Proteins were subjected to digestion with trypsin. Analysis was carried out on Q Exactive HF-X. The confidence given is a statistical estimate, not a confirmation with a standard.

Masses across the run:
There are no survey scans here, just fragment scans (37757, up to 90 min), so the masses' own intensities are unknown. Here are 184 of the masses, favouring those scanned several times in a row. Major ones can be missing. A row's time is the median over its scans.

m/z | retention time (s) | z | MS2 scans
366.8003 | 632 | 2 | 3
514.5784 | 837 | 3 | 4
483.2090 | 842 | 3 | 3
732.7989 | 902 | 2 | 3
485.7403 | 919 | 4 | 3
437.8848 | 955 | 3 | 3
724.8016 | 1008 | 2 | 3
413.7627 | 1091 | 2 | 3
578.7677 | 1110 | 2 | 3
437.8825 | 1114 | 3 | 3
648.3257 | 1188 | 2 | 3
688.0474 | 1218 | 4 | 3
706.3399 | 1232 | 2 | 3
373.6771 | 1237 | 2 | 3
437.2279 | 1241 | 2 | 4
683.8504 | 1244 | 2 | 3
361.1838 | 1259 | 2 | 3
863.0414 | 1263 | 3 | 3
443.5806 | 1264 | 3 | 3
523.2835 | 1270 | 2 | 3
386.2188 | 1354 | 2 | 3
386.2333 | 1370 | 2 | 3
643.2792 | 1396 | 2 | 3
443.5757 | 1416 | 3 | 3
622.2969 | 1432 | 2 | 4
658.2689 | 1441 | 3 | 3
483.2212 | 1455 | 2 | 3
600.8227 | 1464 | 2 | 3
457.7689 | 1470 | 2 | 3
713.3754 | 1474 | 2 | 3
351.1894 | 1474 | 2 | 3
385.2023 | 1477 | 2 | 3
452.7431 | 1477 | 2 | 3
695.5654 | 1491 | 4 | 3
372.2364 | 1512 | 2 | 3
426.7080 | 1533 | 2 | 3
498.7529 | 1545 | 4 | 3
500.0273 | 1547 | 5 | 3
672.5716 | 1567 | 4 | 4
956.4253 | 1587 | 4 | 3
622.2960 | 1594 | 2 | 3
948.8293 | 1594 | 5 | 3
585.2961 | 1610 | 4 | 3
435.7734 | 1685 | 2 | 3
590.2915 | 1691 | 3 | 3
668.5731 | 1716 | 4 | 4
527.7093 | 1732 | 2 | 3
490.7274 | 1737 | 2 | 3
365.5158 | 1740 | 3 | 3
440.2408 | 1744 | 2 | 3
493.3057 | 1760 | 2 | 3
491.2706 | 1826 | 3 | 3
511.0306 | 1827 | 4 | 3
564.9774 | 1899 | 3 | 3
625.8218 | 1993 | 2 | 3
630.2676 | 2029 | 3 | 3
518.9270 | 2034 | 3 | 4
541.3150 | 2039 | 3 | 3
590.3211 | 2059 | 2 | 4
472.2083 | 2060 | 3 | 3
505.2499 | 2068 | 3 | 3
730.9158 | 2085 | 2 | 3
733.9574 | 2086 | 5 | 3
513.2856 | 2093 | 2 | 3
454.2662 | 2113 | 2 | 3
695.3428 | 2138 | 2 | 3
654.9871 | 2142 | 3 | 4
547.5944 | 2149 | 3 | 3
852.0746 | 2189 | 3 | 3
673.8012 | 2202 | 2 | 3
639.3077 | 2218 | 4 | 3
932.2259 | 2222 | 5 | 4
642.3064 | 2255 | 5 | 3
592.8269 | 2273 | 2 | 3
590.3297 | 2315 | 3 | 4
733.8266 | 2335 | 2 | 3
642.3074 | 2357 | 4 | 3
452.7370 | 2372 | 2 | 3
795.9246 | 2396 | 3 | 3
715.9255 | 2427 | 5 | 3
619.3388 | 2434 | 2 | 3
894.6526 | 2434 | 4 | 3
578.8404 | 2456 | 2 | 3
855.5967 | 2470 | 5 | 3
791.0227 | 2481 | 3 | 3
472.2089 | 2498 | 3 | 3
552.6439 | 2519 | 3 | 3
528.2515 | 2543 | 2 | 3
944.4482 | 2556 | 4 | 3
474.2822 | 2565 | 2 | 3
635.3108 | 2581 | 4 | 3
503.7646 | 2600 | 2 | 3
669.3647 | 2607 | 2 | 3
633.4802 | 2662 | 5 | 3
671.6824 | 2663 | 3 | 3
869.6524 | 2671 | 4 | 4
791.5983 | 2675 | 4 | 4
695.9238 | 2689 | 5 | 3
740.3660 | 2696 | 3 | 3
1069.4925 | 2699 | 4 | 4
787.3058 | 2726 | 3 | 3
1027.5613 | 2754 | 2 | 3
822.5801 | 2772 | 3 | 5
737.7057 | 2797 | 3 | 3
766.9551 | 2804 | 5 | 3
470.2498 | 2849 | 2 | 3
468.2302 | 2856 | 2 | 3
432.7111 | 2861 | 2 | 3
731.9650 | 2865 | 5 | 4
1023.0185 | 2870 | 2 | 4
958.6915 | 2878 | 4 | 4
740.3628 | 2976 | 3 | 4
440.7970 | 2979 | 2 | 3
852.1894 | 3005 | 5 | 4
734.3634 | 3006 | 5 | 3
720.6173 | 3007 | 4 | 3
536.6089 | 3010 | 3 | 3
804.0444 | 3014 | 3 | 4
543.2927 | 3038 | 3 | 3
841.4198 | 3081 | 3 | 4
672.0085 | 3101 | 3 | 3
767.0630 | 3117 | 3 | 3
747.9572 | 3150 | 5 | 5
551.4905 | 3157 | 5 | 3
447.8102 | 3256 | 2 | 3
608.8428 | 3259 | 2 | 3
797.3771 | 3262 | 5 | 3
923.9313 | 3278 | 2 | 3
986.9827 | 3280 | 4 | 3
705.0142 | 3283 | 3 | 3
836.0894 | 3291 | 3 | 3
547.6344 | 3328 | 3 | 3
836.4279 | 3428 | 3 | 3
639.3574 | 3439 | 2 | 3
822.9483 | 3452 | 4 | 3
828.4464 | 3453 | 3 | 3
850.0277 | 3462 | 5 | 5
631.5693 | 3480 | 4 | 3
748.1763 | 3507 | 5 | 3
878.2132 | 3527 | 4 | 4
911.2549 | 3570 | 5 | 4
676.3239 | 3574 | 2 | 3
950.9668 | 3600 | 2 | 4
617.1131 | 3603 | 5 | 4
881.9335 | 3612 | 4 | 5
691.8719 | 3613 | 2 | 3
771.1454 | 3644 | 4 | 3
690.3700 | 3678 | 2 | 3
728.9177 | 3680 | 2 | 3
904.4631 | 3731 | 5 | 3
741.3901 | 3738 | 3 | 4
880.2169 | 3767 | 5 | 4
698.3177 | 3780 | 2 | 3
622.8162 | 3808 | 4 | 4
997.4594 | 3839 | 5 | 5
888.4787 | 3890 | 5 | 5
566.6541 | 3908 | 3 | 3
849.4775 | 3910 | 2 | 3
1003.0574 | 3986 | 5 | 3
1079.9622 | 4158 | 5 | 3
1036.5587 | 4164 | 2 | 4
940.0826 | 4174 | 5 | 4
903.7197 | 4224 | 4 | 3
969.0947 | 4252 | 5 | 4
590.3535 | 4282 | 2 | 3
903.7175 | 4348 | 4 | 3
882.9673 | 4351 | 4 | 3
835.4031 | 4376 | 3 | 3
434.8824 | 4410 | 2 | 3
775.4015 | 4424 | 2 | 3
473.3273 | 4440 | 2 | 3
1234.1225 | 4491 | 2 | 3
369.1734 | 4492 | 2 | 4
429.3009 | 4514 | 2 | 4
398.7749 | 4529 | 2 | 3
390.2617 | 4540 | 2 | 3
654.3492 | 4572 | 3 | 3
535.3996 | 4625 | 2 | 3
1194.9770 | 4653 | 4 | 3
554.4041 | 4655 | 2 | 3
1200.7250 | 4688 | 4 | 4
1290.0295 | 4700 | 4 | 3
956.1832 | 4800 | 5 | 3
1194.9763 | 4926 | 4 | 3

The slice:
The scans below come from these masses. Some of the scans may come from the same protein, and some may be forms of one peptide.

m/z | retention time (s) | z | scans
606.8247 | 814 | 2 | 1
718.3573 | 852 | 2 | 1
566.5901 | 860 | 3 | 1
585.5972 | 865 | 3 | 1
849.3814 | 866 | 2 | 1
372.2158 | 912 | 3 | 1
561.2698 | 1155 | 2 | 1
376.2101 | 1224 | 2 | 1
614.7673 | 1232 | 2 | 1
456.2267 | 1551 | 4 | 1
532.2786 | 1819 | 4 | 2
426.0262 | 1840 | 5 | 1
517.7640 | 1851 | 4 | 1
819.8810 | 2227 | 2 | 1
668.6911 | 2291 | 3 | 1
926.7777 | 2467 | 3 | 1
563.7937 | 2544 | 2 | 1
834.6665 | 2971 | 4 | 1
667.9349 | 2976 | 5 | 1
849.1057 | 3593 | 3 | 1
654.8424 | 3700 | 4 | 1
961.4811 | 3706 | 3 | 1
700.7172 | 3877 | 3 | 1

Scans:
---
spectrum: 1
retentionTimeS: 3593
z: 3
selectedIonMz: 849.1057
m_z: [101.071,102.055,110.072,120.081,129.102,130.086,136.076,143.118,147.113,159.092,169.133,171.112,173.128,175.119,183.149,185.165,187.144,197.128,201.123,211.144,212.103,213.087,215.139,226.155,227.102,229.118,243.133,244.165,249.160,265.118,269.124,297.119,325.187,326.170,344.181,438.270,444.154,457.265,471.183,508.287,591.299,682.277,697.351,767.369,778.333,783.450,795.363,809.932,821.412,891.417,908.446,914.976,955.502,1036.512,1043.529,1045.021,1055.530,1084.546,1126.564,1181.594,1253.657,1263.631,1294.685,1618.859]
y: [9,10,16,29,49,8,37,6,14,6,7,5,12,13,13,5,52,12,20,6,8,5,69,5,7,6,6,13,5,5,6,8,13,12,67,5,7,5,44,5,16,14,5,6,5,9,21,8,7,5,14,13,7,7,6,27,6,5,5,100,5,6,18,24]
Suggested sequence: TLEIPGNSDPNIIPEGDFKSFVR
Confidence in the match: secure
Not ruled out: none found
Ion assignments: 175.119 = y_1 +R, 508.287 = y_4 +SFV, 783.450 = y_6 +FK, 955.502 = y_8 +GD, 1084.546 = y_9 +E, 1181.594 = y_10 +P, 591.299 = y_10++, 1294.685 = y_11 +I, 1618.859 = y_14 +PNI, 809.932 = y_14++, 1045.021 = y_19++, 215.139 = b_2 +TL, 344.181 = b_3 +E, 457.265 = b_4 +I, 1036.512 = y_19-NH3++, 197.128 = b_2-H2O, 326.170 = b_3-H2O, 187.144 = a_2, 183.149 = int. IP-CO, 211.144 = int. IP, 212.103 = int. PN, 213.087 = int. DP, 227.102 = int. PE, 243.133 = int. LE, 269.124 = int. PGN, 325.187 = int. PNI, 438.270 = int. PNII, 471.183 = int. PGNSD, 102.055 = Imm-E, 120.081 = Imm-F

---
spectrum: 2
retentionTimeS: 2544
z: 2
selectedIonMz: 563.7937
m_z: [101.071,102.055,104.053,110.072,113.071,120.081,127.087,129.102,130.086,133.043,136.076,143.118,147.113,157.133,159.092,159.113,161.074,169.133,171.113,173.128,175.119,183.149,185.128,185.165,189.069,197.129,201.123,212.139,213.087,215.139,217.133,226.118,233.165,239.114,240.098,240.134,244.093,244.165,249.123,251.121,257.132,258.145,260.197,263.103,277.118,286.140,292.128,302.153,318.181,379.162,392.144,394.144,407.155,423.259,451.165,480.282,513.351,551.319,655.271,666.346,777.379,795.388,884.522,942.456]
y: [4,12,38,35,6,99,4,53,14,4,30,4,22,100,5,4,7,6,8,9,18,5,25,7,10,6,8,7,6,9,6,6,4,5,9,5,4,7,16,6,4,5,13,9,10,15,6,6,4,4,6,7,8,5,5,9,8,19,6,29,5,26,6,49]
Suggested sequence: AIFEDAGYLK
Confidence in the match: secure
Not ruled out: none found
Ion assignments: 147.113 = y_1 +K, 260.197 = y_2 +L, 423.259 = y_3 +Y, 480.282 = y_4 +G, 551.319 = y_5 +A, 666.346 = y_6 +D, 795.388 = y_7 +E, 942.456 = y_8 +F, 185.128 = b_2 +AI, 129.102 = y_1-H2O, 130.086 = y_1-NH3, 777.379 = y_7-H2O, 157.133 = a_2, 244.093 = int. DAG, 249.123 = int. FE-CO, 277.118 = int. FE, 292.128 = int. AGY, 392.144 = int. FED, 407.155 = int. DAGY, 102.055 = Imm-E, 120.081 = Imm-F, 136.076 = Imm-Y

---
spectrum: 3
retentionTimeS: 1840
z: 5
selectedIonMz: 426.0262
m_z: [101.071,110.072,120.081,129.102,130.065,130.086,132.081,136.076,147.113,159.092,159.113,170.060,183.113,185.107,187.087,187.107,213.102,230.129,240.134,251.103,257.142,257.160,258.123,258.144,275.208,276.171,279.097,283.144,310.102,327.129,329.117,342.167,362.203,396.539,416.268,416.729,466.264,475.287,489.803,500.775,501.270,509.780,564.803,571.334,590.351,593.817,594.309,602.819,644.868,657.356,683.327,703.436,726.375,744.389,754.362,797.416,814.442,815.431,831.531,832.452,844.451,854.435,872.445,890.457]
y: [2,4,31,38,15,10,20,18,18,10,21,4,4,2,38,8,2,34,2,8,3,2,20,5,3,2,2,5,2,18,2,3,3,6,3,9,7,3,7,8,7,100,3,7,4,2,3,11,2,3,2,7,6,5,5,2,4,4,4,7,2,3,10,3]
Suggested sequence: LNAEHDGTFYFKIDTVKK
Confidence in the match: secure
Not ruled out: none found
Ion assignments: 147.113 = y_1 +K, 275.208 = y_2 +K, 159.113 = y_4+++ +TV, 590.351 = y_5 +D, 703.436 = y_6 +I, 831.531 = y_7 +K, 416.268 = y_7++, 489.803 = y_8++ +F, 571.334 = y_9++ +Y, 644.868 = y_10++ +F, 283.144 = b_5++, 129.102 = y_1-H2O, 130.086 = y_1-NH3, 110.072 = Imm-H, 120.081 = Imm-F, 136.076 = Imm-Y

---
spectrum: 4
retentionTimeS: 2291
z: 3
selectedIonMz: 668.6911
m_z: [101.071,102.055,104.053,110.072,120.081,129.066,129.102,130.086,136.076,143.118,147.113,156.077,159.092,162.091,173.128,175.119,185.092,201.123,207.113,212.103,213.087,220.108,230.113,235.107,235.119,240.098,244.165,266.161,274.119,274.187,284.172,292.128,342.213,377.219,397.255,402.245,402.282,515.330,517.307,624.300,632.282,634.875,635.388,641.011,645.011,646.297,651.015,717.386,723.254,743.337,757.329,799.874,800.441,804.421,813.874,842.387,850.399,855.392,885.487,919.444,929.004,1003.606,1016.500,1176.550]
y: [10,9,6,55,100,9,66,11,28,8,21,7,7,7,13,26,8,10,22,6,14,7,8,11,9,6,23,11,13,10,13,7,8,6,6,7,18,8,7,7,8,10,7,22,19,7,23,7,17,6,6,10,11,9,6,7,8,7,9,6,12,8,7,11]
Suggested sequence: FSGITDDHKLAVSHVIHK
Confidence in the match: secure
Not ruled out: none found
Ion assignments: 147.113 = y_1 +K, 284.172 = y_2 +H, 397.255 = y_3 +I, 1003.606 = y_9, 634.875 = y_11++ +HK, 800.441 = y_14++ +TDD, 885.487 = y_16++ +GI, 929.004 = y_17++ +S, 235.107 = b_2 +FS, 292.128 = b_3 +G, 804.421 = b_15++, 129.102 = y_1-H2O, 130.086 = y_1-NH3, 266.161 = y_2-H2O, 274.119 = b_3-H2O, 207.113 = a_2, 110.072 = Imm-H, 120.081 = Imm-F

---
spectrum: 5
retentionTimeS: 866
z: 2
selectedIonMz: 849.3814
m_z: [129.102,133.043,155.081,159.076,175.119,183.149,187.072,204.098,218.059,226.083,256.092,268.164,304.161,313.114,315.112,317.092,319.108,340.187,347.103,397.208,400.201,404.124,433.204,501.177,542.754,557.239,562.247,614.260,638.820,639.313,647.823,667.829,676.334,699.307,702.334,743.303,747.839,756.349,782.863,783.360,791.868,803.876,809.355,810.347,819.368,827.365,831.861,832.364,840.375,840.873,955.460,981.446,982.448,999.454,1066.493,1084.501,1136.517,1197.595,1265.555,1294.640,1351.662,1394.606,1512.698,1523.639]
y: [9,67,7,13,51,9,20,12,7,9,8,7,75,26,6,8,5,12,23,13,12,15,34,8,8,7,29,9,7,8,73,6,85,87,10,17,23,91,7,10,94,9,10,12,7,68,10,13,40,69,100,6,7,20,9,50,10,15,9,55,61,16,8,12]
Suggested sequence: DAC[Carbamidomethyl]GPLEKQHEEER
Confidence in the match: secure
Not ruled out: none found
Ion assignments: 175.119 = y_1 +R, 304.161 = y_2 +E, 433.204 = y_3 +E, 562.247 = y_4 +E, 699.307 = y_5 +H, 827.365 = y_6 +Q, 955.460 = y_7 +K, 1084.501 = y_8 +E, 542.754 = y_8++, 1197.595 = y_9 +L, 1294.640 = y_10 +P, 647.823 = y_10++, 1351.662 = y_11 +G, 676.334 = y_11++, 756.349 = y_12++ +C[Carbamidomethyl], 791.868 = y_13++ +A, 187.072 = b_2 +DA, 347.103 = b_3 +C[Carbamidomethyl], 404.124 = b_4 +G, 501.177 = b_5 +P, 614.260 = b_6 +L, 743.303 = b_7 +E, 999.454 = b_9 +KQ, 1136.517 = b_10 +H, 1265.555 = b_11 +E, 1394.606 = b_12 +E, 1523.639 = b_13 +E, 809.355 = y_6-H2O, 1066.493 = y_8-H2O, 638.820 = y_10-H2O++, 639.313 = y_10-NH3++, 747.839 = y_12-NH3++, 782.863 = y_13-H2O++, 783.360 = y_13-NH3++, 981.446 = b_9-H2O, 159.076 = a_2, 319.108 = a_3, 840.375 = parent-H2O++, 840.873 = parent-NH3++, 155.081 = int. GP, 218.059 = int. C[Carbamidomethyl]G, 268.164 = int. GPL, 315.112 = int. C[Carbamidomethyl]GP, 340.187 = int. PLE, 397.208 = int. GPLE, 133.043 = Imm-C(cam), 982.448 = b_9-H2O isotope

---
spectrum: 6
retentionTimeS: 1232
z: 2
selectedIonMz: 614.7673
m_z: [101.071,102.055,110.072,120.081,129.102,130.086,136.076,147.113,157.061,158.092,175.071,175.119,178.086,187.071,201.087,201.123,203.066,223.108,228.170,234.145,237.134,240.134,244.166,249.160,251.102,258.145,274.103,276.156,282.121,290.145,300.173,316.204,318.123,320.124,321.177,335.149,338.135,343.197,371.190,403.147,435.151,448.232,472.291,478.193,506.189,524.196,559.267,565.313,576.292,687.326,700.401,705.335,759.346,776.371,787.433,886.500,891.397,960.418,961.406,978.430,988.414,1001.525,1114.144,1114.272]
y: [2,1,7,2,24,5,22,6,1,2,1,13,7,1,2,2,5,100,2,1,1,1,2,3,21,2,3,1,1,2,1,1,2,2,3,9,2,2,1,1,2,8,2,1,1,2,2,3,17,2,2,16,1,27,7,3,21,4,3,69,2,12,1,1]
Suggested sequence: SYSDAEQLC[Carbamidomethyl]R
Confidence in the match: secure
Not ruled out: none found
Ion assignments: 175.119 = y_1 +R, 335.149 = y_2 +C[Carbamidomethyl], 448.232 = y_3 +L, 576.292 = y_4 +Q, 705.335 = y_5 +E, 776.371 = y_6 +A, 891.397 = y_7 +D, 978.430 = y_8 +S, 251.102 = b_2 +SY, 338.135 = b_3 +S, 524.196 = b_5 +DA, 158.092 = y_1-NH3, 318.123 = y_2-NH3, 559.267 = y_4-NH3, 687.326 = y_5-H2O, 759.346 = y_6-NH3, 960.418 = y_8-H2O, 961.406 = y_8-NH3, 320.124 = b_3-H2O, 435.151 = b_4-H2O, 506.189 = b_5-H2O, 223.108 = a_2, 175.071 = int. SD-CO, 187.071 = int. DA, 201.087 = int. AE, 203.066 = int. SD, 274.103 = int. SDA, 371.190 = int. EQL, 403.147 = int. SDAE, 101.071 = Imm-Q, 102.055 = Imm-E, 136.076 = Imm-Y
Likely interfering peptide: VKDVSEVVTPR, 2+, precursor 614.85. Ions: 228.170 = b_2, 343.197 = b_3, 472.291 = y_4, 700.401 = y_6, 787.433 = y_7, 886.500 = y_8, 1001.525 = y_9

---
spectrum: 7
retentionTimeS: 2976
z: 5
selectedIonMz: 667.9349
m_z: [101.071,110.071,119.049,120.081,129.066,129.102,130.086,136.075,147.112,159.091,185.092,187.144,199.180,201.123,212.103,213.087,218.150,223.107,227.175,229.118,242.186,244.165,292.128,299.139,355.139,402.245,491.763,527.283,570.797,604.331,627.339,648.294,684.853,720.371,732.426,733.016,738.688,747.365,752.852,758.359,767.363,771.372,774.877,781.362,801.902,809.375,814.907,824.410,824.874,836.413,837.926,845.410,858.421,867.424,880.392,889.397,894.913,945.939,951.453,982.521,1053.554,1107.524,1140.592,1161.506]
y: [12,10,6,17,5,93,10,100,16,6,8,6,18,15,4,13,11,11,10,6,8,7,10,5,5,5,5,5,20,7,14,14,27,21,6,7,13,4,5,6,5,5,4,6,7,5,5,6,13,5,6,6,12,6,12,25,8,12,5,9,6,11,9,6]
Suggested sequence: GAYQNDEIKHIYTLSYADLSASYKADTVAK
Confidence in the match: secure
Not ruled out: none found
Ion assignments: 147.112 = y_1 +K, 218.150 = y_2 +A, 604.331 = y_6, 732.426 = y_7 +K, 982.521 = y_9 +SY, 491.763 = y_9++, 1053.554 = y_10 +A, 527.283 = y_10++, 1140.592 = y_11 +S, 570.797 = y_11++, 627.339 = y_12++ +L, 684.853 = y_13++ +D, 720.371 = y_14++ +A, 801.902 = y_15++ +Y, 845.410 = y_16++ +S, 129.066 = b_2 +GA, 292.128 = b_3 +Y, 767.363 = b_13++, 867.424 = b_15++ +LS, 129.102 = y_1-H2O, 130.086 = y_1-NH3, 201.123 = y_2-NH3, 836.413 = y_16-H2O++, 758.359 = b_13-H2O++, 814.907 = b_14-H2O++, 858.421 = b_15-H2O++, 101.071 = a_2, 229.118 = int. DL, 242.186 = int. IK, 110.071 = Imm-H, 136.075 = Imm-Y

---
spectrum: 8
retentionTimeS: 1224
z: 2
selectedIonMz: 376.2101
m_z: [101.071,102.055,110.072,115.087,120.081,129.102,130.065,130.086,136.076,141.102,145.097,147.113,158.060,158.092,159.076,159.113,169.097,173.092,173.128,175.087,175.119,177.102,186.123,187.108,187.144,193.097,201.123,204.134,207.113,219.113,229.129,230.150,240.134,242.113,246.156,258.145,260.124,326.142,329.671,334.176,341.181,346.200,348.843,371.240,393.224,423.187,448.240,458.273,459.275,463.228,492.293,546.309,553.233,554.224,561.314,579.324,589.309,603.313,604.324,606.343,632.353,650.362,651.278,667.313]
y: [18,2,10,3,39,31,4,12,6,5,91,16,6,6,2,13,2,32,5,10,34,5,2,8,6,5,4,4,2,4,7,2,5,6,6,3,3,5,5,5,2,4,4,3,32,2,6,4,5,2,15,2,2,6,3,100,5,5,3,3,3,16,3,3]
Suggested sequence: TASVFAR
Confidence in the match: probable
Not ruled out: TASFVAR (outside chance)
Ion assignments, taking the likeliest candidate: 175.119 = y_1 +R, 246.156 = y_2 +A, 393.224 = y_3 +F, 492.293 = y_4 +V, 579.324 = y_5 +S, 650.362 = y_6 +A, 173.092 = b_2 +TA, 260.124 = b_3 +S, 158.092 = y_1-NH3, 229.129 = y_2-NH3, 561.314 = y_5-H2O, 632.353 = y_6-H2O, 242.113 = b_3-H2O, 341.181 = b_4-H2O, 145.097 = a_2, 159.076 = int. AS, 159.113 = int. SV-CO, 169.097 = int. SV-H2O, 187.108 = int. SV, 219.113 = int. FA, 240.134 = int. ASV-H2O, 258.145 = int. ASV, 334.176 = int. SVF, 120.081 = Imm-F

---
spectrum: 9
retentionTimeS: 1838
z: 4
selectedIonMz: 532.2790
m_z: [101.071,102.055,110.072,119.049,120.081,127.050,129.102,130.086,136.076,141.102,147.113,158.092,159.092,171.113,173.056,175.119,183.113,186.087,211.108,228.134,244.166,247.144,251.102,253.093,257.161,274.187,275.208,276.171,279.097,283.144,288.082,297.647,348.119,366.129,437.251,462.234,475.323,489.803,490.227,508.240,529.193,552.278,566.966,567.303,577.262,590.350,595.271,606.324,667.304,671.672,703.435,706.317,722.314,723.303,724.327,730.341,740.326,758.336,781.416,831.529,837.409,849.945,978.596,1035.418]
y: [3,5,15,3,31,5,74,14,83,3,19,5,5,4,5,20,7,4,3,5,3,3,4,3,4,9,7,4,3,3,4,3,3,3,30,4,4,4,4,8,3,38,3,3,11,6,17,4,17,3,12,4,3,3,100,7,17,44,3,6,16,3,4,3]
The same neutral mass as scan 3, at another charge and at about the same time. The peaks in common include scan 3's y_1, y_2, y_5, y_6, y_7 and y_8++.
Suggested sequence: LNAEHDGTFYFKIDTVKK
Confidence in the match: secure
Not ruled out: none found
Ion assignments: 147.113 = y_1 +K, 275.208 = y_2 +K, 475.323 = y_4 +TV, 590.350 = y_5 +D, 703.435 = y_6 +I, 831.529 = y_7 +K, 978.596 = y_8 +F, 489.803 = y_8++, 781.416 = y_13++, 849.945 = y_14++ +H, 566.966 = y_14+++, 671.672 = y_17+++ +NAE, 228.134 = b_2 +LN, 129.102 = y_1-H2O, 130.086 = y_1-NH3, 211.108 = b_2-NH3, 102.055 = Imm-E, 110.072 = Imm-H, 120.081 = Imm-F, 136.076 = Imm-Y, 567.303 = y_14+++ isotope
Likely interfering peptide: KTYDSYLGDDYVR, 3+, precursor 532.25. Ions: 175.119 = y_1, 274.187 = y_2, 437.251 = y_3, 508.240 = b_4, 552.278 = y_4, 595.271 = b_5, 667.304 = y_5, 724.327 = y_6, 758.336 = b_6, 837.409 = y_7

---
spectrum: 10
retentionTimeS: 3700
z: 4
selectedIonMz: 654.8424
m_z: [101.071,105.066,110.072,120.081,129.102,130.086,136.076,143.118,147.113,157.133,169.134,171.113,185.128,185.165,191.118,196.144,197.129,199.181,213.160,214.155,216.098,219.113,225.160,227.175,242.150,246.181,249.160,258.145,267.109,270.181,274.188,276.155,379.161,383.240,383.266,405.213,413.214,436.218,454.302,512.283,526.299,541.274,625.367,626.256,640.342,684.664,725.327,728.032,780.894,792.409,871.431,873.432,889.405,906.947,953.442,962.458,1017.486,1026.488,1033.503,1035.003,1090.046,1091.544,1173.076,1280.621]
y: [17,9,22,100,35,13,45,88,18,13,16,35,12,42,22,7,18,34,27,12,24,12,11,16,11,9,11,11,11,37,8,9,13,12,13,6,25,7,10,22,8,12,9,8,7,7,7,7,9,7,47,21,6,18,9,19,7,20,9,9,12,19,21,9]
Suggested sequence: QLPVLDDFKTQVREYYFAEVR
Confidence in the match: probable
Not ruled out: none found
Ion assignments: 274.188 = y_2 +VR, 780.894 = y_12++, 1033.503 = y_16++, 1090.046 = y_17++ +L, 792.409 = y_19+++ +PV, 242.150 = b_2 +QL, 101.071 = a_1, 214.155 = a_2, 120.081 = Imm-F, 136.076 = Imm-Y

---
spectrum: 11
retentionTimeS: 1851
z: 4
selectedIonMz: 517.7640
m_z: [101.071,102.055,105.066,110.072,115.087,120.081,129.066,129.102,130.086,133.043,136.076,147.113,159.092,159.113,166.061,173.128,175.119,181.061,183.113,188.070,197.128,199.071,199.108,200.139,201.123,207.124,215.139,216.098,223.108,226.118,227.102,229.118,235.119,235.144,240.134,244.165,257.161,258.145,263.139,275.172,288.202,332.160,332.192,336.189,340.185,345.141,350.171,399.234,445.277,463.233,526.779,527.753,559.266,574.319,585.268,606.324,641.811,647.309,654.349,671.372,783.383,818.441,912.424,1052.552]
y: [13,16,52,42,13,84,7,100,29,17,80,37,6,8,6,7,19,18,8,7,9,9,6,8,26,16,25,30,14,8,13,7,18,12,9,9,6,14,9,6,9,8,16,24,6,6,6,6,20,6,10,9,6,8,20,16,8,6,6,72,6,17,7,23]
Suggested sequence: SQELC[Carbamidomethyl]GNKVPHFPEIGQK
Confidence in the match: secure
Not ruled out: none found
Ion assignments: 147.113 = y_1 +K, 275.172 = y_2 +Q, 332.192 = y_3 +G, 445.277 = y_4 +I, 574.319 = y_5 +E, 671.372 = y_6 +P, 336.189 = y_6++, 818.441 = y_7 +F, 1052.552 = y_9 +PH, 526.779 = y_9++, 216.098 = b_2 +SQ, 345.141 = b_3 +E, 129.102 = y_1-H2O, 130.086 = y_1-NH3, 257.161 = y_2-H2O, 258.145 = y_2-NH3, 654.349 = y_6-NH3, 199.071 = b_2-NH3, 340.185 = int. PEI, 399.234 = int. GNKV, 101.071 = Imm-Q, 102.055 = Imm-E, 110.072 = Imm-H, 120.081 = Imm-F, 133.043 = Imm-C(cam)

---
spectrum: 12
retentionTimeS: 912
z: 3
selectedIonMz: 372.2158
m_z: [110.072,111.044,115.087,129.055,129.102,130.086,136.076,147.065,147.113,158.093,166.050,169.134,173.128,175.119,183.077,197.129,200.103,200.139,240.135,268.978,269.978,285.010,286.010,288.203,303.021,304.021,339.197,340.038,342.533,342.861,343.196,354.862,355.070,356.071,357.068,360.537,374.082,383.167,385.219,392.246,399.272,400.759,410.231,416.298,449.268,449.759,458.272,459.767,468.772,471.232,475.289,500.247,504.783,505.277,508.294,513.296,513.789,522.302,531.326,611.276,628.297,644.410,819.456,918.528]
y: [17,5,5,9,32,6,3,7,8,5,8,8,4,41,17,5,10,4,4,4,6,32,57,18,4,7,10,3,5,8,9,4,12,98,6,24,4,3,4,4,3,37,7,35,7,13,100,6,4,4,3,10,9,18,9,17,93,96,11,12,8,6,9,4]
Suggested sequence: AQDRLDKIR
Confidence in the match: secure
Not ruled out: none found
Ion assignments: 175.119 = y_1 +R, 288.203 = y_2 +I, 416.298 = y_3 +K, 531.326 = y_4 +D, 644.410 = y_5 +L, 400.759 = y_6++ +R, 458.272 = y_7++ +D, 522.302 = y_8++ +Q, 200.103 = b_2 +AQ, 471.232 = b_4 +DR, 158.093 = y_1-NH3, 399.272 = y_3-NH3, 200.139 = y_3-NH3++, 392.246 = y_6-NH3++, 449.268 = y_7-H2O++, 449.759 = y_7-NH3++, 513.296 = y_8-H2O++, 513.789 = y_8-NH3++, 183.077 = b_2-NH3, 385.219 = int. DRL, 500.247 = int. DRLD

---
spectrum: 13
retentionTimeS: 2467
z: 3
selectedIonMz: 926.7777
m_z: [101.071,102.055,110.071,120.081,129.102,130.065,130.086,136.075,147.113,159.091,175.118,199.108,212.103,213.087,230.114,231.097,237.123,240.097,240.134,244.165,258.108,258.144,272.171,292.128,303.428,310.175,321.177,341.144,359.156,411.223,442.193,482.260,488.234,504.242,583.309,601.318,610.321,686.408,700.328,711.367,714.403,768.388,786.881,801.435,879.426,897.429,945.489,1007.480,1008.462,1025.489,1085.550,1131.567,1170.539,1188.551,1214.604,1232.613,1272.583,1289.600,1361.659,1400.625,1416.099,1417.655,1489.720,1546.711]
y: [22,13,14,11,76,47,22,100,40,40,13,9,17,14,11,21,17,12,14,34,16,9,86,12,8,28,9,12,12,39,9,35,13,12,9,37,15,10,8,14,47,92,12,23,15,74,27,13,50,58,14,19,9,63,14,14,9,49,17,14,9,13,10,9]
Suggested sequence: KETEILSGSWTEQTYQEGTQATYK
Confidence in the match: secure
Not ruled out: none found
Ion assignments: 147.113 = y_1 +K, 310.175 = y_2 +Y, 411.223 = y_3 +T, 482.260 = y_4 +A, 610.321 = y_5 +Q, 711.367 = y_6 +T, 768.388 = y_7 +G, 897.429 = y_8 +E, 1025.489 = y_9 +Q, 1188.551 = y_10 +Y, 1289.600 = y_11 +T, 1417.655 = y_12 +Q, 1546.711 = y_13 +E, 258.144 = b_2 +KE, 488.234 = b_4 +TE, 601.318 = b_5 +I, 714.403 = b_6 +L, 801.435 = b_7 +S, 945.489 = b_9 +GS, 1131.567 = b_10 +W, 1232.613 = b_11 +T, 1361.659 = b_12 +E, 1489.720 = b_13 +Q, 129.102 = y_1-H2O, 130.086 = y_1-NH3, 879.426 = y_8-H2O, 1007.480 = y_9-H2O, 1008.462 = y_9-NH3, 504.242 = y_9-H2O++, 1170.539 = y_10-H2O, 1272.583 = y_11-NH3, 1400.625 = y_12-NH3, 700.328 = y_12-H2O++, 240.134 = b_2-H2O, 583.309 = b_5-H2O, 1214.604 = b_11-H2O, 786.881 = b_14-H2O++, 686.408 = a_6, 212.103 = int. QT-H2O, 213.087 = int. ET-H2O, 230.114 = int. QT, 231.097 = int. ET, 240.097 = int. EQ-H2O, 258.108 = int. EQ, 292.128 = int. YQ, 341.144 = int. TEQ-H2O, 359.156 = int. TEQ, 101.071 = Imm-Q, 102.055 = Imm-E, 136.075 = Imm-Y, 159.091 = Imm-W

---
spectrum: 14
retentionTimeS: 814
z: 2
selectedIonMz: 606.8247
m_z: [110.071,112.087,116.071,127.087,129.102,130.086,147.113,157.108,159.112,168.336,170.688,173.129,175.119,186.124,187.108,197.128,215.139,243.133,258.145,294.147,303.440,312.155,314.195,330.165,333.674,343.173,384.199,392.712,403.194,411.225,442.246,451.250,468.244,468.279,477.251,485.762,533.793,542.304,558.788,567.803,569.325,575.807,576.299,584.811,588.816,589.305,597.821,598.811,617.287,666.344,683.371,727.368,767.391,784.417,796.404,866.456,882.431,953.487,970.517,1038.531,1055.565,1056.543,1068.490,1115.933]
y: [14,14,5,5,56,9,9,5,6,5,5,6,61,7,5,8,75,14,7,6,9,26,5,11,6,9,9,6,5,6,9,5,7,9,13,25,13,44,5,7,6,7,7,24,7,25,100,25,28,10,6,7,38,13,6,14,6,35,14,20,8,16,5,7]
Suggested sequence: EISVTNTHRR
Confidence in the match: secure
Not ruled out: none found
Ion assignments: 175.119 = y_1 +R, 468.279 = y_3 +HR, 569.325 = y_4 +T, 683.371 = y_5 +N, 784.417 = y_6 +T, 392.712 = y_6++, 442.246 = y_7++ +V, 970.517 = y_8 +S, 485.762 = y_8++, 542.304 = y_9++ +I, 243.133 = b_2 +EI, 330.165 = b_3 +S, 882.431 = b_8, 1038.531 = b_9 +R, 157.108 = y_1-H2O, 314.195 = y_2-NH3, 451.250 = y_3-NH3, 666.344 = y_5-NH3, 333.674 = y_5-NH3++, 767.391 = y_6-NH3, 384.199 = y_6-NH3++, 866.456 = y_7-NH3, 953.487 = y_8-NH3, 477.251 = y_8-NH3++, 533.793 = y_9-NH3++, 312.155 = b_3-H2O, 411.225 = b_4-H2O, 727.368 = b_7-H2O, 215.139 = a_2, 597.821 = parent-H2O++, 159.112 = int. SV-CO, 187.108 = int. SV, 110.071 = Imm-H, 112.087 = Imm-R-NH3

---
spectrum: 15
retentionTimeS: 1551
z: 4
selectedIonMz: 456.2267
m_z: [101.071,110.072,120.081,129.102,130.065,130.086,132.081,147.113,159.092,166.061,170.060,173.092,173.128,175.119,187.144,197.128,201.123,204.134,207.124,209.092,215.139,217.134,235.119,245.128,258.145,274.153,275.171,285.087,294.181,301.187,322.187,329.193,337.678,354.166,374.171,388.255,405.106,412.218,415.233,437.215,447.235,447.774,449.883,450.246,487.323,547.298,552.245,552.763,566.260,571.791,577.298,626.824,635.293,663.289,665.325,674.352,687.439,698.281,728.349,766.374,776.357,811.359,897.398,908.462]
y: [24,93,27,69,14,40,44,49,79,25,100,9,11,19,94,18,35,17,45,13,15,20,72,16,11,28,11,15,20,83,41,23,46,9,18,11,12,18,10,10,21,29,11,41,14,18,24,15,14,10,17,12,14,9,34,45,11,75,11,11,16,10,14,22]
Suggested sequence: WDLQHPHPHPFEPGK
Confidence in the match: secure
Not ruled out: none found
Ion assignments: 147.113 = y_1 +K, 204.134 = y_2 +G, 301.187 = y_3 +P, 577.298 = y_5 +FE, 674.352 = y_6 +P, 337.678 = y_6++, 908.462 = y_8 +PH, 571.791 = y_10++ +PH, 129.102 = y_1-H2O, 130.086 = y_1-NH3, 412.218 = y_4-H2O, 663.289 = b_5-NH3, 897.398 = b_7-NH3, 566.260 = b_9-NH3++, 374.171 = int. PFE, 101.071 = Imm-Q, 110.072 = Imm-H, 120.081 = Imm-F, 159.092 = Imm-W

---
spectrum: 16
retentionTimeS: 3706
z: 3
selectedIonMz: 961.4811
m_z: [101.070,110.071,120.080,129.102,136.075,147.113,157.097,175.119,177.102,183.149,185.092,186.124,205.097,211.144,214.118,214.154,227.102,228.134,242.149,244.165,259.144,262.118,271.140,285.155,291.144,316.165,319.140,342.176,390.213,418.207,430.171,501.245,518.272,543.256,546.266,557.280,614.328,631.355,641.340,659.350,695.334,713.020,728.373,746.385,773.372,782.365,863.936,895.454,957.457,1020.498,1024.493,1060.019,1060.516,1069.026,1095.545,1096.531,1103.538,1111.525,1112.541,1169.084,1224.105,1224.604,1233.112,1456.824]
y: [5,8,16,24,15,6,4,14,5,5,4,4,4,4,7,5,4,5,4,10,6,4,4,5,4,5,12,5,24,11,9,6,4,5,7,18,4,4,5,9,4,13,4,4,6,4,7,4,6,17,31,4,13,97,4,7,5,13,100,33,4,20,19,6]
Suggested sequence: GFGGVQISPPSENAVITDPSRPWWER
Confidence in the match: probable
Not ruled out: none found
Ion assignments: 175.119 = y_1 +R, 773.372 = y_5, 557.280 = y_8++ +PSR, 863.936 = y_14++, 1020.498 = y_17++ +PSE, 1069.026 = y_18++ +P, 1112.541 = y_19++ +S, 1169.084 = y_20++ +I, 1233.112 = y_21++ +Q, 205.097 = b_2 +GF, 262.118 = b_3 +G, 319.140 = b_4 +G, 418.207 = b_5 +V, 546.266 = b_6 +Q, 659.350 = b_7 +I, 746.385 = b_8 +S, 1095.545 = y_8-H2O, 1096.531 = y_8-NH3, 1060.019 = y_18-H2O++, 1060.516 = y_18-NH3++, 1103.538 = y_19-H2O++, 1224.105 = y_21-H2O++, 1224.604 = y_21-NH3++, 641.340 = b_7-H2O, 728.373 = b_8-H2O, 177.102 = a_2, 291.144 = a_4, 390.213 = a_5, 518.272 = a_6, 631.355 = a_7, 129.102 = int. GV-CO, 157.097 = int. GV, 185.092 = int. SP, 214.118 = int. GGV, 214.154 = int. QI-CO, 228.134 = int. VQ, 242.149 = int. QI, 285.155 = int. GVQ, 342.176 = int. GGVQ, 101.070 = Imm-Q, 120.080 = Imm-F

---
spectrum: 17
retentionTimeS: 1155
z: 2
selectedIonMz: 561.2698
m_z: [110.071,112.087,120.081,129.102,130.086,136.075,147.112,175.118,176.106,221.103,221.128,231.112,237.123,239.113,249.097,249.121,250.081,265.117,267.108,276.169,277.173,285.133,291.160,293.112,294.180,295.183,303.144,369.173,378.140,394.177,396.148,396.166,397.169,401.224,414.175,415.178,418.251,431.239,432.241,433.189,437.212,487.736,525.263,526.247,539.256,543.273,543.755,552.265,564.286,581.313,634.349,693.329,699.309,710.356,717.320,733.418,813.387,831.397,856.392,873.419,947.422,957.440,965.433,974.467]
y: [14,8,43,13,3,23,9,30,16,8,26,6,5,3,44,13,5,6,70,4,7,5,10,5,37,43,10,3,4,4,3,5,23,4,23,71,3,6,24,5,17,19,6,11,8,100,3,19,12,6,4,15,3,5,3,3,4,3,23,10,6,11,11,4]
Suggested sequence: FTYEYSRR
Confidence in the match: secure
Not ruled out: none found
Ion assignments: 175.118 = y_1 +R, 418.251 = y_3 +SR, 581.313 = y_4 +Y, 291.160 = y_4++, 710.356 = y_5 +E, 873.419 = y_6 +Y, 437.212 = y_6++, 974.467 = y_7 +T, 487.736 = y_7++, 249.121 = b_2 +FT, 947.422 = b_7, 401.224 = y_3-NH3, 564.286 = y_4-NH3, 693.329 = y_5-NH3, 856.392 = y_6-NH3, 957.440 = y_7-NH3, 231.112 = b_2-H2O, 394.177 = b_3-H2O, 221.128 = a_2, 552.265 = parent-H2O++, 112.087 = Imm-R-NH3, 120.081 = Imm-F, 136.075 = Imm-Y

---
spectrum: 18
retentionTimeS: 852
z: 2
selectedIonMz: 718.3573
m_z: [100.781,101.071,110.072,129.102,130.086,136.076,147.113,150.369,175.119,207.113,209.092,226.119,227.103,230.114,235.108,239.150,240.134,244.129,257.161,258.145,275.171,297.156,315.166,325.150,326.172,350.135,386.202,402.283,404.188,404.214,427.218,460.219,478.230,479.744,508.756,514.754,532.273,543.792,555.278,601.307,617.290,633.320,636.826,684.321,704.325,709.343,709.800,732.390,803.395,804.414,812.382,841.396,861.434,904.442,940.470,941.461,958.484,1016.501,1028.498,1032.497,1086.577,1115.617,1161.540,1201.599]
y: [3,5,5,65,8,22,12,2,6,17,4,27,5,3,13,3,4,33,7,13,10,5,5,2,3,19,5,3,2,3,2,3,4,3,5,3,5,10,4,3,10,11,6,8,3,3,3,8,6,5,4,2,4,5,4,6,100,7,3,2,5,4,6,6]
Suggested sequence: YADKPEVTQEQK
Confidence in the match: secure
Not ruled out: none found
Ion assignments: 147.113 = y_1 +K, 275.171 = y_2 +Q, 404.214 = y_3 +E, 532.273 = y_4 +Q, 633.320 = y_5 +T, 732.390 = y_6 +V, 861.434 = y_7 +E, 958.484 = y_8 +P, 479.744 = y_8++, 1086.577 = y_9 +K, 543.792 = y_9++, 1201.599 = y_10 +D, 601.307 = y_10++, 636.826 = y_11++ +A, 235.108 = b_2 +YA, 350.135 = b_3 +D, 478.230 = b_4 +K, 704.325 = b_6 +PE, 803.395 = b_7 +V, 904.442 = b_8 +T, 1032.497 = b_9 +Q, 1161.540 = b_10 +E, 129.102 = y_1-H2O, 130.086 = y_1-NH3, 257.161 = y_2-H2O, 258.145 = y_2-NH3, 386.202 = y_3-H2O, 940.470 = y_8-H2O, 941.461 = y_8-NH3, 460.219 = b_4-H2O, 207.113 = a_2, 209.092 = int. PE-H2O, 227.103 = int. PE, 230.114 = int. TQ, 244.129 = int. DK, 315.166 = int. ADK, 326.172 = int. PEV, 427.218 = int. PEVT, 555.278 = int. PEVTQ, 684.321 = int. PEVTQE, 101.071 = Imm-Q, 136.076 = Imm-Y

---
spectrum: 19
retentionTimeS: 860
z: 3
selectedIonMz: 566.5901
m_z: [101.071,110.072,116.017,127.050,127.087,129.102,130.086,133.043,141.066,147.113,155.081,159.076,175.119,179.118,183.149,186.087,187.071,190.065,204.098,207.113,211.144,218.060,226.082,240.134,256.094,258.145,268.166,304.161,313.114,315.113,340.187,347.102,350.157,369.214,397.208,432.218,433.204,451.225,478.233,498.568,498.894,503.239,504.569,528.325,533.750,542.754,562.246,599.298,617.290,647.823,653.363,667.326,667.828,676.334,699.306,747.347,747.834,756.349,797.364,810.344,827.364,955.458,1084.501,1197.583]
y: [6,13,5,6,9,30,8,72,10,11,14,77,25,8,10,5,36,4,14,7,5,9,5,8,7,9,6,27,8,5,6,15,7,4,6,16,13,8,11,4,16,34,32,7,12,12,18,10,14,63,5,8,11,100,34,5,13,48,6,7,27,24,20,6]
Same neutral mass as scan 5, in a different charge state and at about the same time. Shared peaks include that scan's y_6, y_7, y_8, y_8++, y_9, y_10++, y_11++ and y_12++.
Suggested sequence: DAC[Carbamidomethyl]GPLEKQHEEER
Confidence in the match: secure
Not ruled out: none found
Ion assignments: 175.119 = y_1 +R, 304.161 = y_2 +E, 433.204 = y_3 +E, 562.246 = y_4 +E, 699.306 = y_5 +H, 350.157 = y_5++, 827.364 = y_6 +Q, 955.458 = y_7 +K, 478.233 = y_7++, 1084.501 = y_8 +E, 542.754 = y_8++, 1197.583 = y_9 +L, 599.298 = y_9++, 647.823 = y_10++ +P, 676.334 = y_11++ +G, 451.225 = y_11+++, 756.349 = y_12++ +C[Carbamidomethyl], 504.569 = y_12+++, 187.071 = b_2 +DA, 347.102 = b_3 +C[Carbamidomethyl], 810.344 = y_6-NH3, 533.750 = y_8-H2O++, 667.326 = y_11-H2O++, 747.347 = y_12-H2O++, 747.834 = y_12-NH3++, 159.076 = a_2, 127.087 = int. GP-CO, 155.081 = int. GP, 183.149 = int. PL-CO, 190.065 = int. C[Carbamidomethyl]G-CO, 211.144 = int. PL, 218.060 = int. C[Carbamidomethyl]G, 240.134 = int. EK-H2O, 258.145 = int. EK, 268.166 = int. GPL, 315.113 = int. C[Carbamidomethyl]GP, 340.187 = int. PLE, 397.208 = int. GPLE, 101.071 = Imm-Q, 110.072 = Imm-H, 133.043 = Imm-C(cam), 667.828 = y_11-H2O++ isotope

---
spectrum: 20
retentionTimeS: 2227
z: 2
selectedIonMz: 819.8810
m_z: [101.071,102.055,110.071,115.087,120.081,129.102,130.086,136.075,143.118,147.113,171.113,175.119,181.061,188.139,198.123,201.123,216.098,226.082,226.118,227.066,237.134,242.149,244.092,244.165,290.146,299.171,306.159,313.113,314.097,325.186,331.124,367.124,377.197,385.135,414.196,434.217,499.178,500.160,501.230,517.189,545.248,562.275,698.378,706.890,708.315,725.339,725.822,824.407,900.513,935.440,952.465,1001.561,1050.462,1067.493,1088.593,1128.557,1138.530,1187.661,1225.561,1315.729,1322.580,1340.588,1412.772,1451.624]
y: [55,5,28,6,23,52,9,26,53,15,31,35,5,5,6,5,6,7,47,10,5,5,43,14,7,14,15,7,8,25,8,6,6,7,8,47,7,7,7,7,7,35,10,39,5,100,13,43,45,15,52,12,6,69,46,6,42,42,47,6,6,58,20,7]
Suggested sequence: GLQDSADQVYQGAMR
Confidence in the match: secure
Not ruled out: none found
Ion assignments: 175.119 = y_1 +R, 306.159 = y_2 +M, 377.197 = y_3 +A, 434.217 = y_4 +G, 562.275 = y_5 +Q, 725.339 = y_6 +Y, 824.407 = y_7 +V, 952.465 = y_8 +Q, 1067.493 = y_9 +D, 1138.530 = y_10 +A, 1225.561 = y_11 +S, 1340.588 = y_12 +D, 171.113 = b_2 +GL, 299.171 = b_3 +Q, 414.196 = b_4 +D, 501.230 = b_5 +S, 545.248 = y_5-NH3, 708.315 = y_6-NH3, 935.440 = y_8-NH3, 1050.462 = y_9-NH3, 1322.580 = y_12-H2O, 1451.624 = y_13-NH3, 725.822 = y_13-H2O++, 143.118 = a_2, 216.098 = int. QD-CO, 242.149 = int. LQ, 244.092 = int. QD, 313.113 = int. QDS-H2O, 331.124 = int. QDS, 101.071 = Imm-Q, 136.075 = Imm-Y
Likely interfering peptide: KVPQVSTPTLVEVSR, 2+, precursor 820.47. Ions: 900.513 = y_8, 1001.561 = y_9, 1088.593 = y_10, 1187.661 = y_11, 1412.772 = y_13

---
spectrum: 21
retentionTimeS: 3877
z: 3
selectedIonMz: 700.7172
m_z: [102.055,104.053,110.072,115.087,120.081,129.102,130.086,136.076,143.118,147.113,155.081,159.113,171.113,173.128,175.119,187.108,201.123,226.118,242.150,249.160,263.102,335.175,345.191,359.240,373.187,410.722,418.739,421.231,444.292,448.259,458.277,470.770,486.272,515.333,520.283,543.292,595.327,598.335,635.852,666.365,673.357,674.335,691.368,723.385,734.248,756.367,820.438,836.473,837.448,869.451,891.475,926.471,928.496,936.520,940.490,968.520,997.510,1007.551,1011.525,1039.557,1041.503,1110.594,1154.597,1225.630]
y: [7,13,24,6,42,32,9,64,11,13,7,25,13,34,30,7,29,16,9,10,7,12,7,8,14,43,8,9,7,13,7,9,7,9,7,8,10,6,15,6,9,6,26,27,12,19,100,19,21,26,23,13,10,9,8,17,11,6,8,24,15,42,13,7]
Suggested sequence: LYLDHNLVAAVAPGAFLGMK
Confidence in the match: secure
Not ruled out: none found
Ion assignments: 147.113 = y_1 +K, 335.175 = y_3 +GM, 448.259 = y_4 +L, 595.327 = y_5 +F, 666.365 = y_6 +A, 723.385 = y_7 +G, 820.438 = y_8 +P, 410.722 = y_8++, 891.475 = y_9 +A, 756.367 = b_6, 869.451 = b_7 +L, 968.520 = b_8 +V, 1039.557 = b_9 +A, 520.283 = b_9++, 1110.594 = b_10 +A, 129.102 = y_1-H2O, 130.086 = y_1-NH3, 249.160 = a_2, 143.118 = int. VA-CO, 155.081 = int. PG, 171.113 = int. VA, 226.118 = int. APG, 242.150 = int. VAA, 373.187 = int. PGAF, 486.272 = int. PGAFL, 543.292 = int. PGAFLG, 104.053 = Imm-M, 110.072 = Imm-H, 120.081 = Imm-F, 136.076 = Imm-Y

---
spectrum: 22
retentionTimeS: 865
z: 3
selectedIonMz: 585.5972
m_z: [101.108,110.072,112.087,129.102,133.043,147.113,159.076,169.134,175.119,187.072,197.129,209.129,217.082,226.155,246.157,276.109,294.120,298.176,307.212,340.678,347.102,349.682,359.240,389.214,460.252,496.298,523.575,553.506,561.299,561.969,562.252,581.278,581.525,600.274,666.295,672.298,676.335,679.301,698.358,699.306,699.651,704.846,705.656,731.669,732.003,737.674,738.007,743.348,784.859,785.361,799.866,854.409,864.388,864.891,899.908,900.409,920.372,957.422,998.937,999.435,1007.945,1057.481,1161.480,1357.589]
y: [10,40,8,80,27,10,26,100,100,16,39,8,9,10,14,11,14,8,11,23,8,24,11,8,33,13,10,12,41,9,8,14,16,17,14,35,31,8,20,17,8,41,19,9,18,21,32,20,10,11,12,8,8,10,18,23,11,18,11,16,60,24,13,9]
Suggested sequence: DAC[Carbamidomethyl]GPLEK[Carbamidomethyl]QHEEER
Confidence in the match: outside chance
Not ruled out: none found
Ion assignments: 175.119 = y_1 +R, 562.252 = y_4 +EEE, 699.306 = y_5 +H, 676.335 = y_10++, 704.846 = y_11++ +G, 784.859 = y_12++ +C[Carbamidomethyl], 523.575 = y_12+++, 187.072 = b_2 +DA, 347.102 = b_3 +C[Carbamidomethyl], 159.076 = a_2, 110.072 = Imm-H, 112.087 = Imm-R-NH3, 133.043 = Imm-C(cam), 785.361 = y_12++ isotope

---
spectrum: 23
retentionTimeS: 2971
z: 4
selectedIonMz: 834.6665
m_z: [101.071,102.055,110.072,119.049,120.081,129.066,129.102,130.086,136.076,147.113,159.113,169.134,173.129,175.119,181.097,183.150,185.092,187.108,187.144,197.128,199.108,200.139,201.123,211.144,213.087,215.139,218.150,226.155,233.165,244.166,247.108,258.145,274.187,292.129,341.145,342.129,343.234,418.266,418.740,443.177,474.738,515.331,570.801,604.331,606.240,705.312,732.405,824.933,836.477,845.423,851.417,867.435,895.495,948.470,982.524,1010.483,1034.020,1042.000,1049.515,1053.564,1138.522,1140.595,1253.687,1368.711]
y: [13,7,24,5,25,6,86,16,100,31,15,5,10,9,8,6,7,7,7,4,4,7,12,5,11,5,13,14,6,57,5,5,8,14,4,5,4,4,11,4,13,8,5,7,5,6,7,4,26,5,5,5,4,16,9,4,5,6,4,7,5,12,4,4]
The same neutral mass as scan 7, in a different charge state and at about the same time. Recurring here: scan 7's y_1, y_2, y_6, y_9, y_10, y_11, y_11++ and y_16++.
Suggested sequence: GAYQNDEIKHIYTLSYADLSASYKADTVAK
Confidence in the match: secure
Not ruled out: none found
Ion assignments: 147.113 = y_1 +K, 218.150 = y_2 +A, 159.113 = y_3++ +V, 418.266 = y_4 +T, 604.331 = y_6 +AD, 895.495 = y_8 +YK, 982.524 = y_9 +S, 1053.564 = y_10 +A, 1140.595 = y_11 +S, 570.801 = y_11++, 1253.687 = y_12 +L, 1368.711 = y_13 +D, 845.423 = y_16++ +SYA, 1034.020 = y_19++ +YTL, 129.066 = b_2 +GA, 292.129 = b_3 +Y, 867.435 = b_15++, 1042.000 = b_18++ +YAD, 129.102 = y_1-H2O, 130.086 = y_1-NH3, 200.139 = y_2-H2O, 201.123 = y_2-NH3, 258.145 = y_5-H2O++, 1138.522 = b_10-H2O, 101.071 = a_2, 187.144 = int. TL-CO, 197.128 = int. TL-H2O, 215.139 = int. TL, 102.055 = Imm-E, 110.072 = Imm-H, 136.076 = Imm-Y

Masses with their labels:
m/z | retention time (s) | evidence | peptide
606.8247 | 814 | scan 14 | EISVTNTHRR
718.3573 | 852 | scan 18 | YADKPEVTQEQK
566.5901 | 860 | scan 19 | DAC[Carbamidomethyl]GPLEKQHEEER
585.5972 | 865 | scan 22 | DAC[Carbamidomethyl]GPLEK[Carbamidomethyl]QHEEER (only a guess)
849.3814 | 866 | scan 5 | DAC[Carbamidomethyl]GPLEKQHEEER
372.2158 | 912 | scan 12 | AQDRLDKIR
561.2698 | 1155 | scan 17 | FTYEYSRR
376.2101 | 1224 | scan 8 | TASVFAR
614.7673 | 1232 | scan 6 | SYSDAEQLC[Carbamidomethyl]R
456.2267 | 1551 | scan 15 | WDLQHPHPHPFEPGK
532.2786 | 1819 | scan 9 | LNAEHDGTFYFKIDTVKK
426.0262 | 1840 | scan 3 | LNAEHDGTFYFKIDTVKK
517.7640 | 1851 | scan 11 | SQELC[Carbamidomethyl]GNKVPHFPEIGQK
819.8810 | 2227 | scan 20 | GLQDSADQVYQGAMR
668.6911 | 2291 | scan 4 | FSGITDDHKLAVSHVIHK
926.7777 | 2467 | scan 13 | KETEILSGSWTEQTYQEGTQATYK
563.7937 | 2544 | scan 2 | AIFEDAGYLK
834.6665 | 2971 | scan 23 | GAYQNDEIKHIYTLSYADLSASYKADTVAK
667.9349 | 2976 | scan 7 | GAYQNDEIKHIYTLSYADLSASYKADTVAK
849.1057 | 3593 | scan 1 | TLEIPGNSDPNIIPEGDFKSFVR
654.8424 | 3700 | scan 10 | QLPVLDDFKTQVREYYFAEVR
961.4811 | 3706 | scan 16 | GFGGVQISPPSENAVITDPSRPWWER
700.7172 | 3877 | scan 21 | LYLDHNLVAAVAPGAFLGMK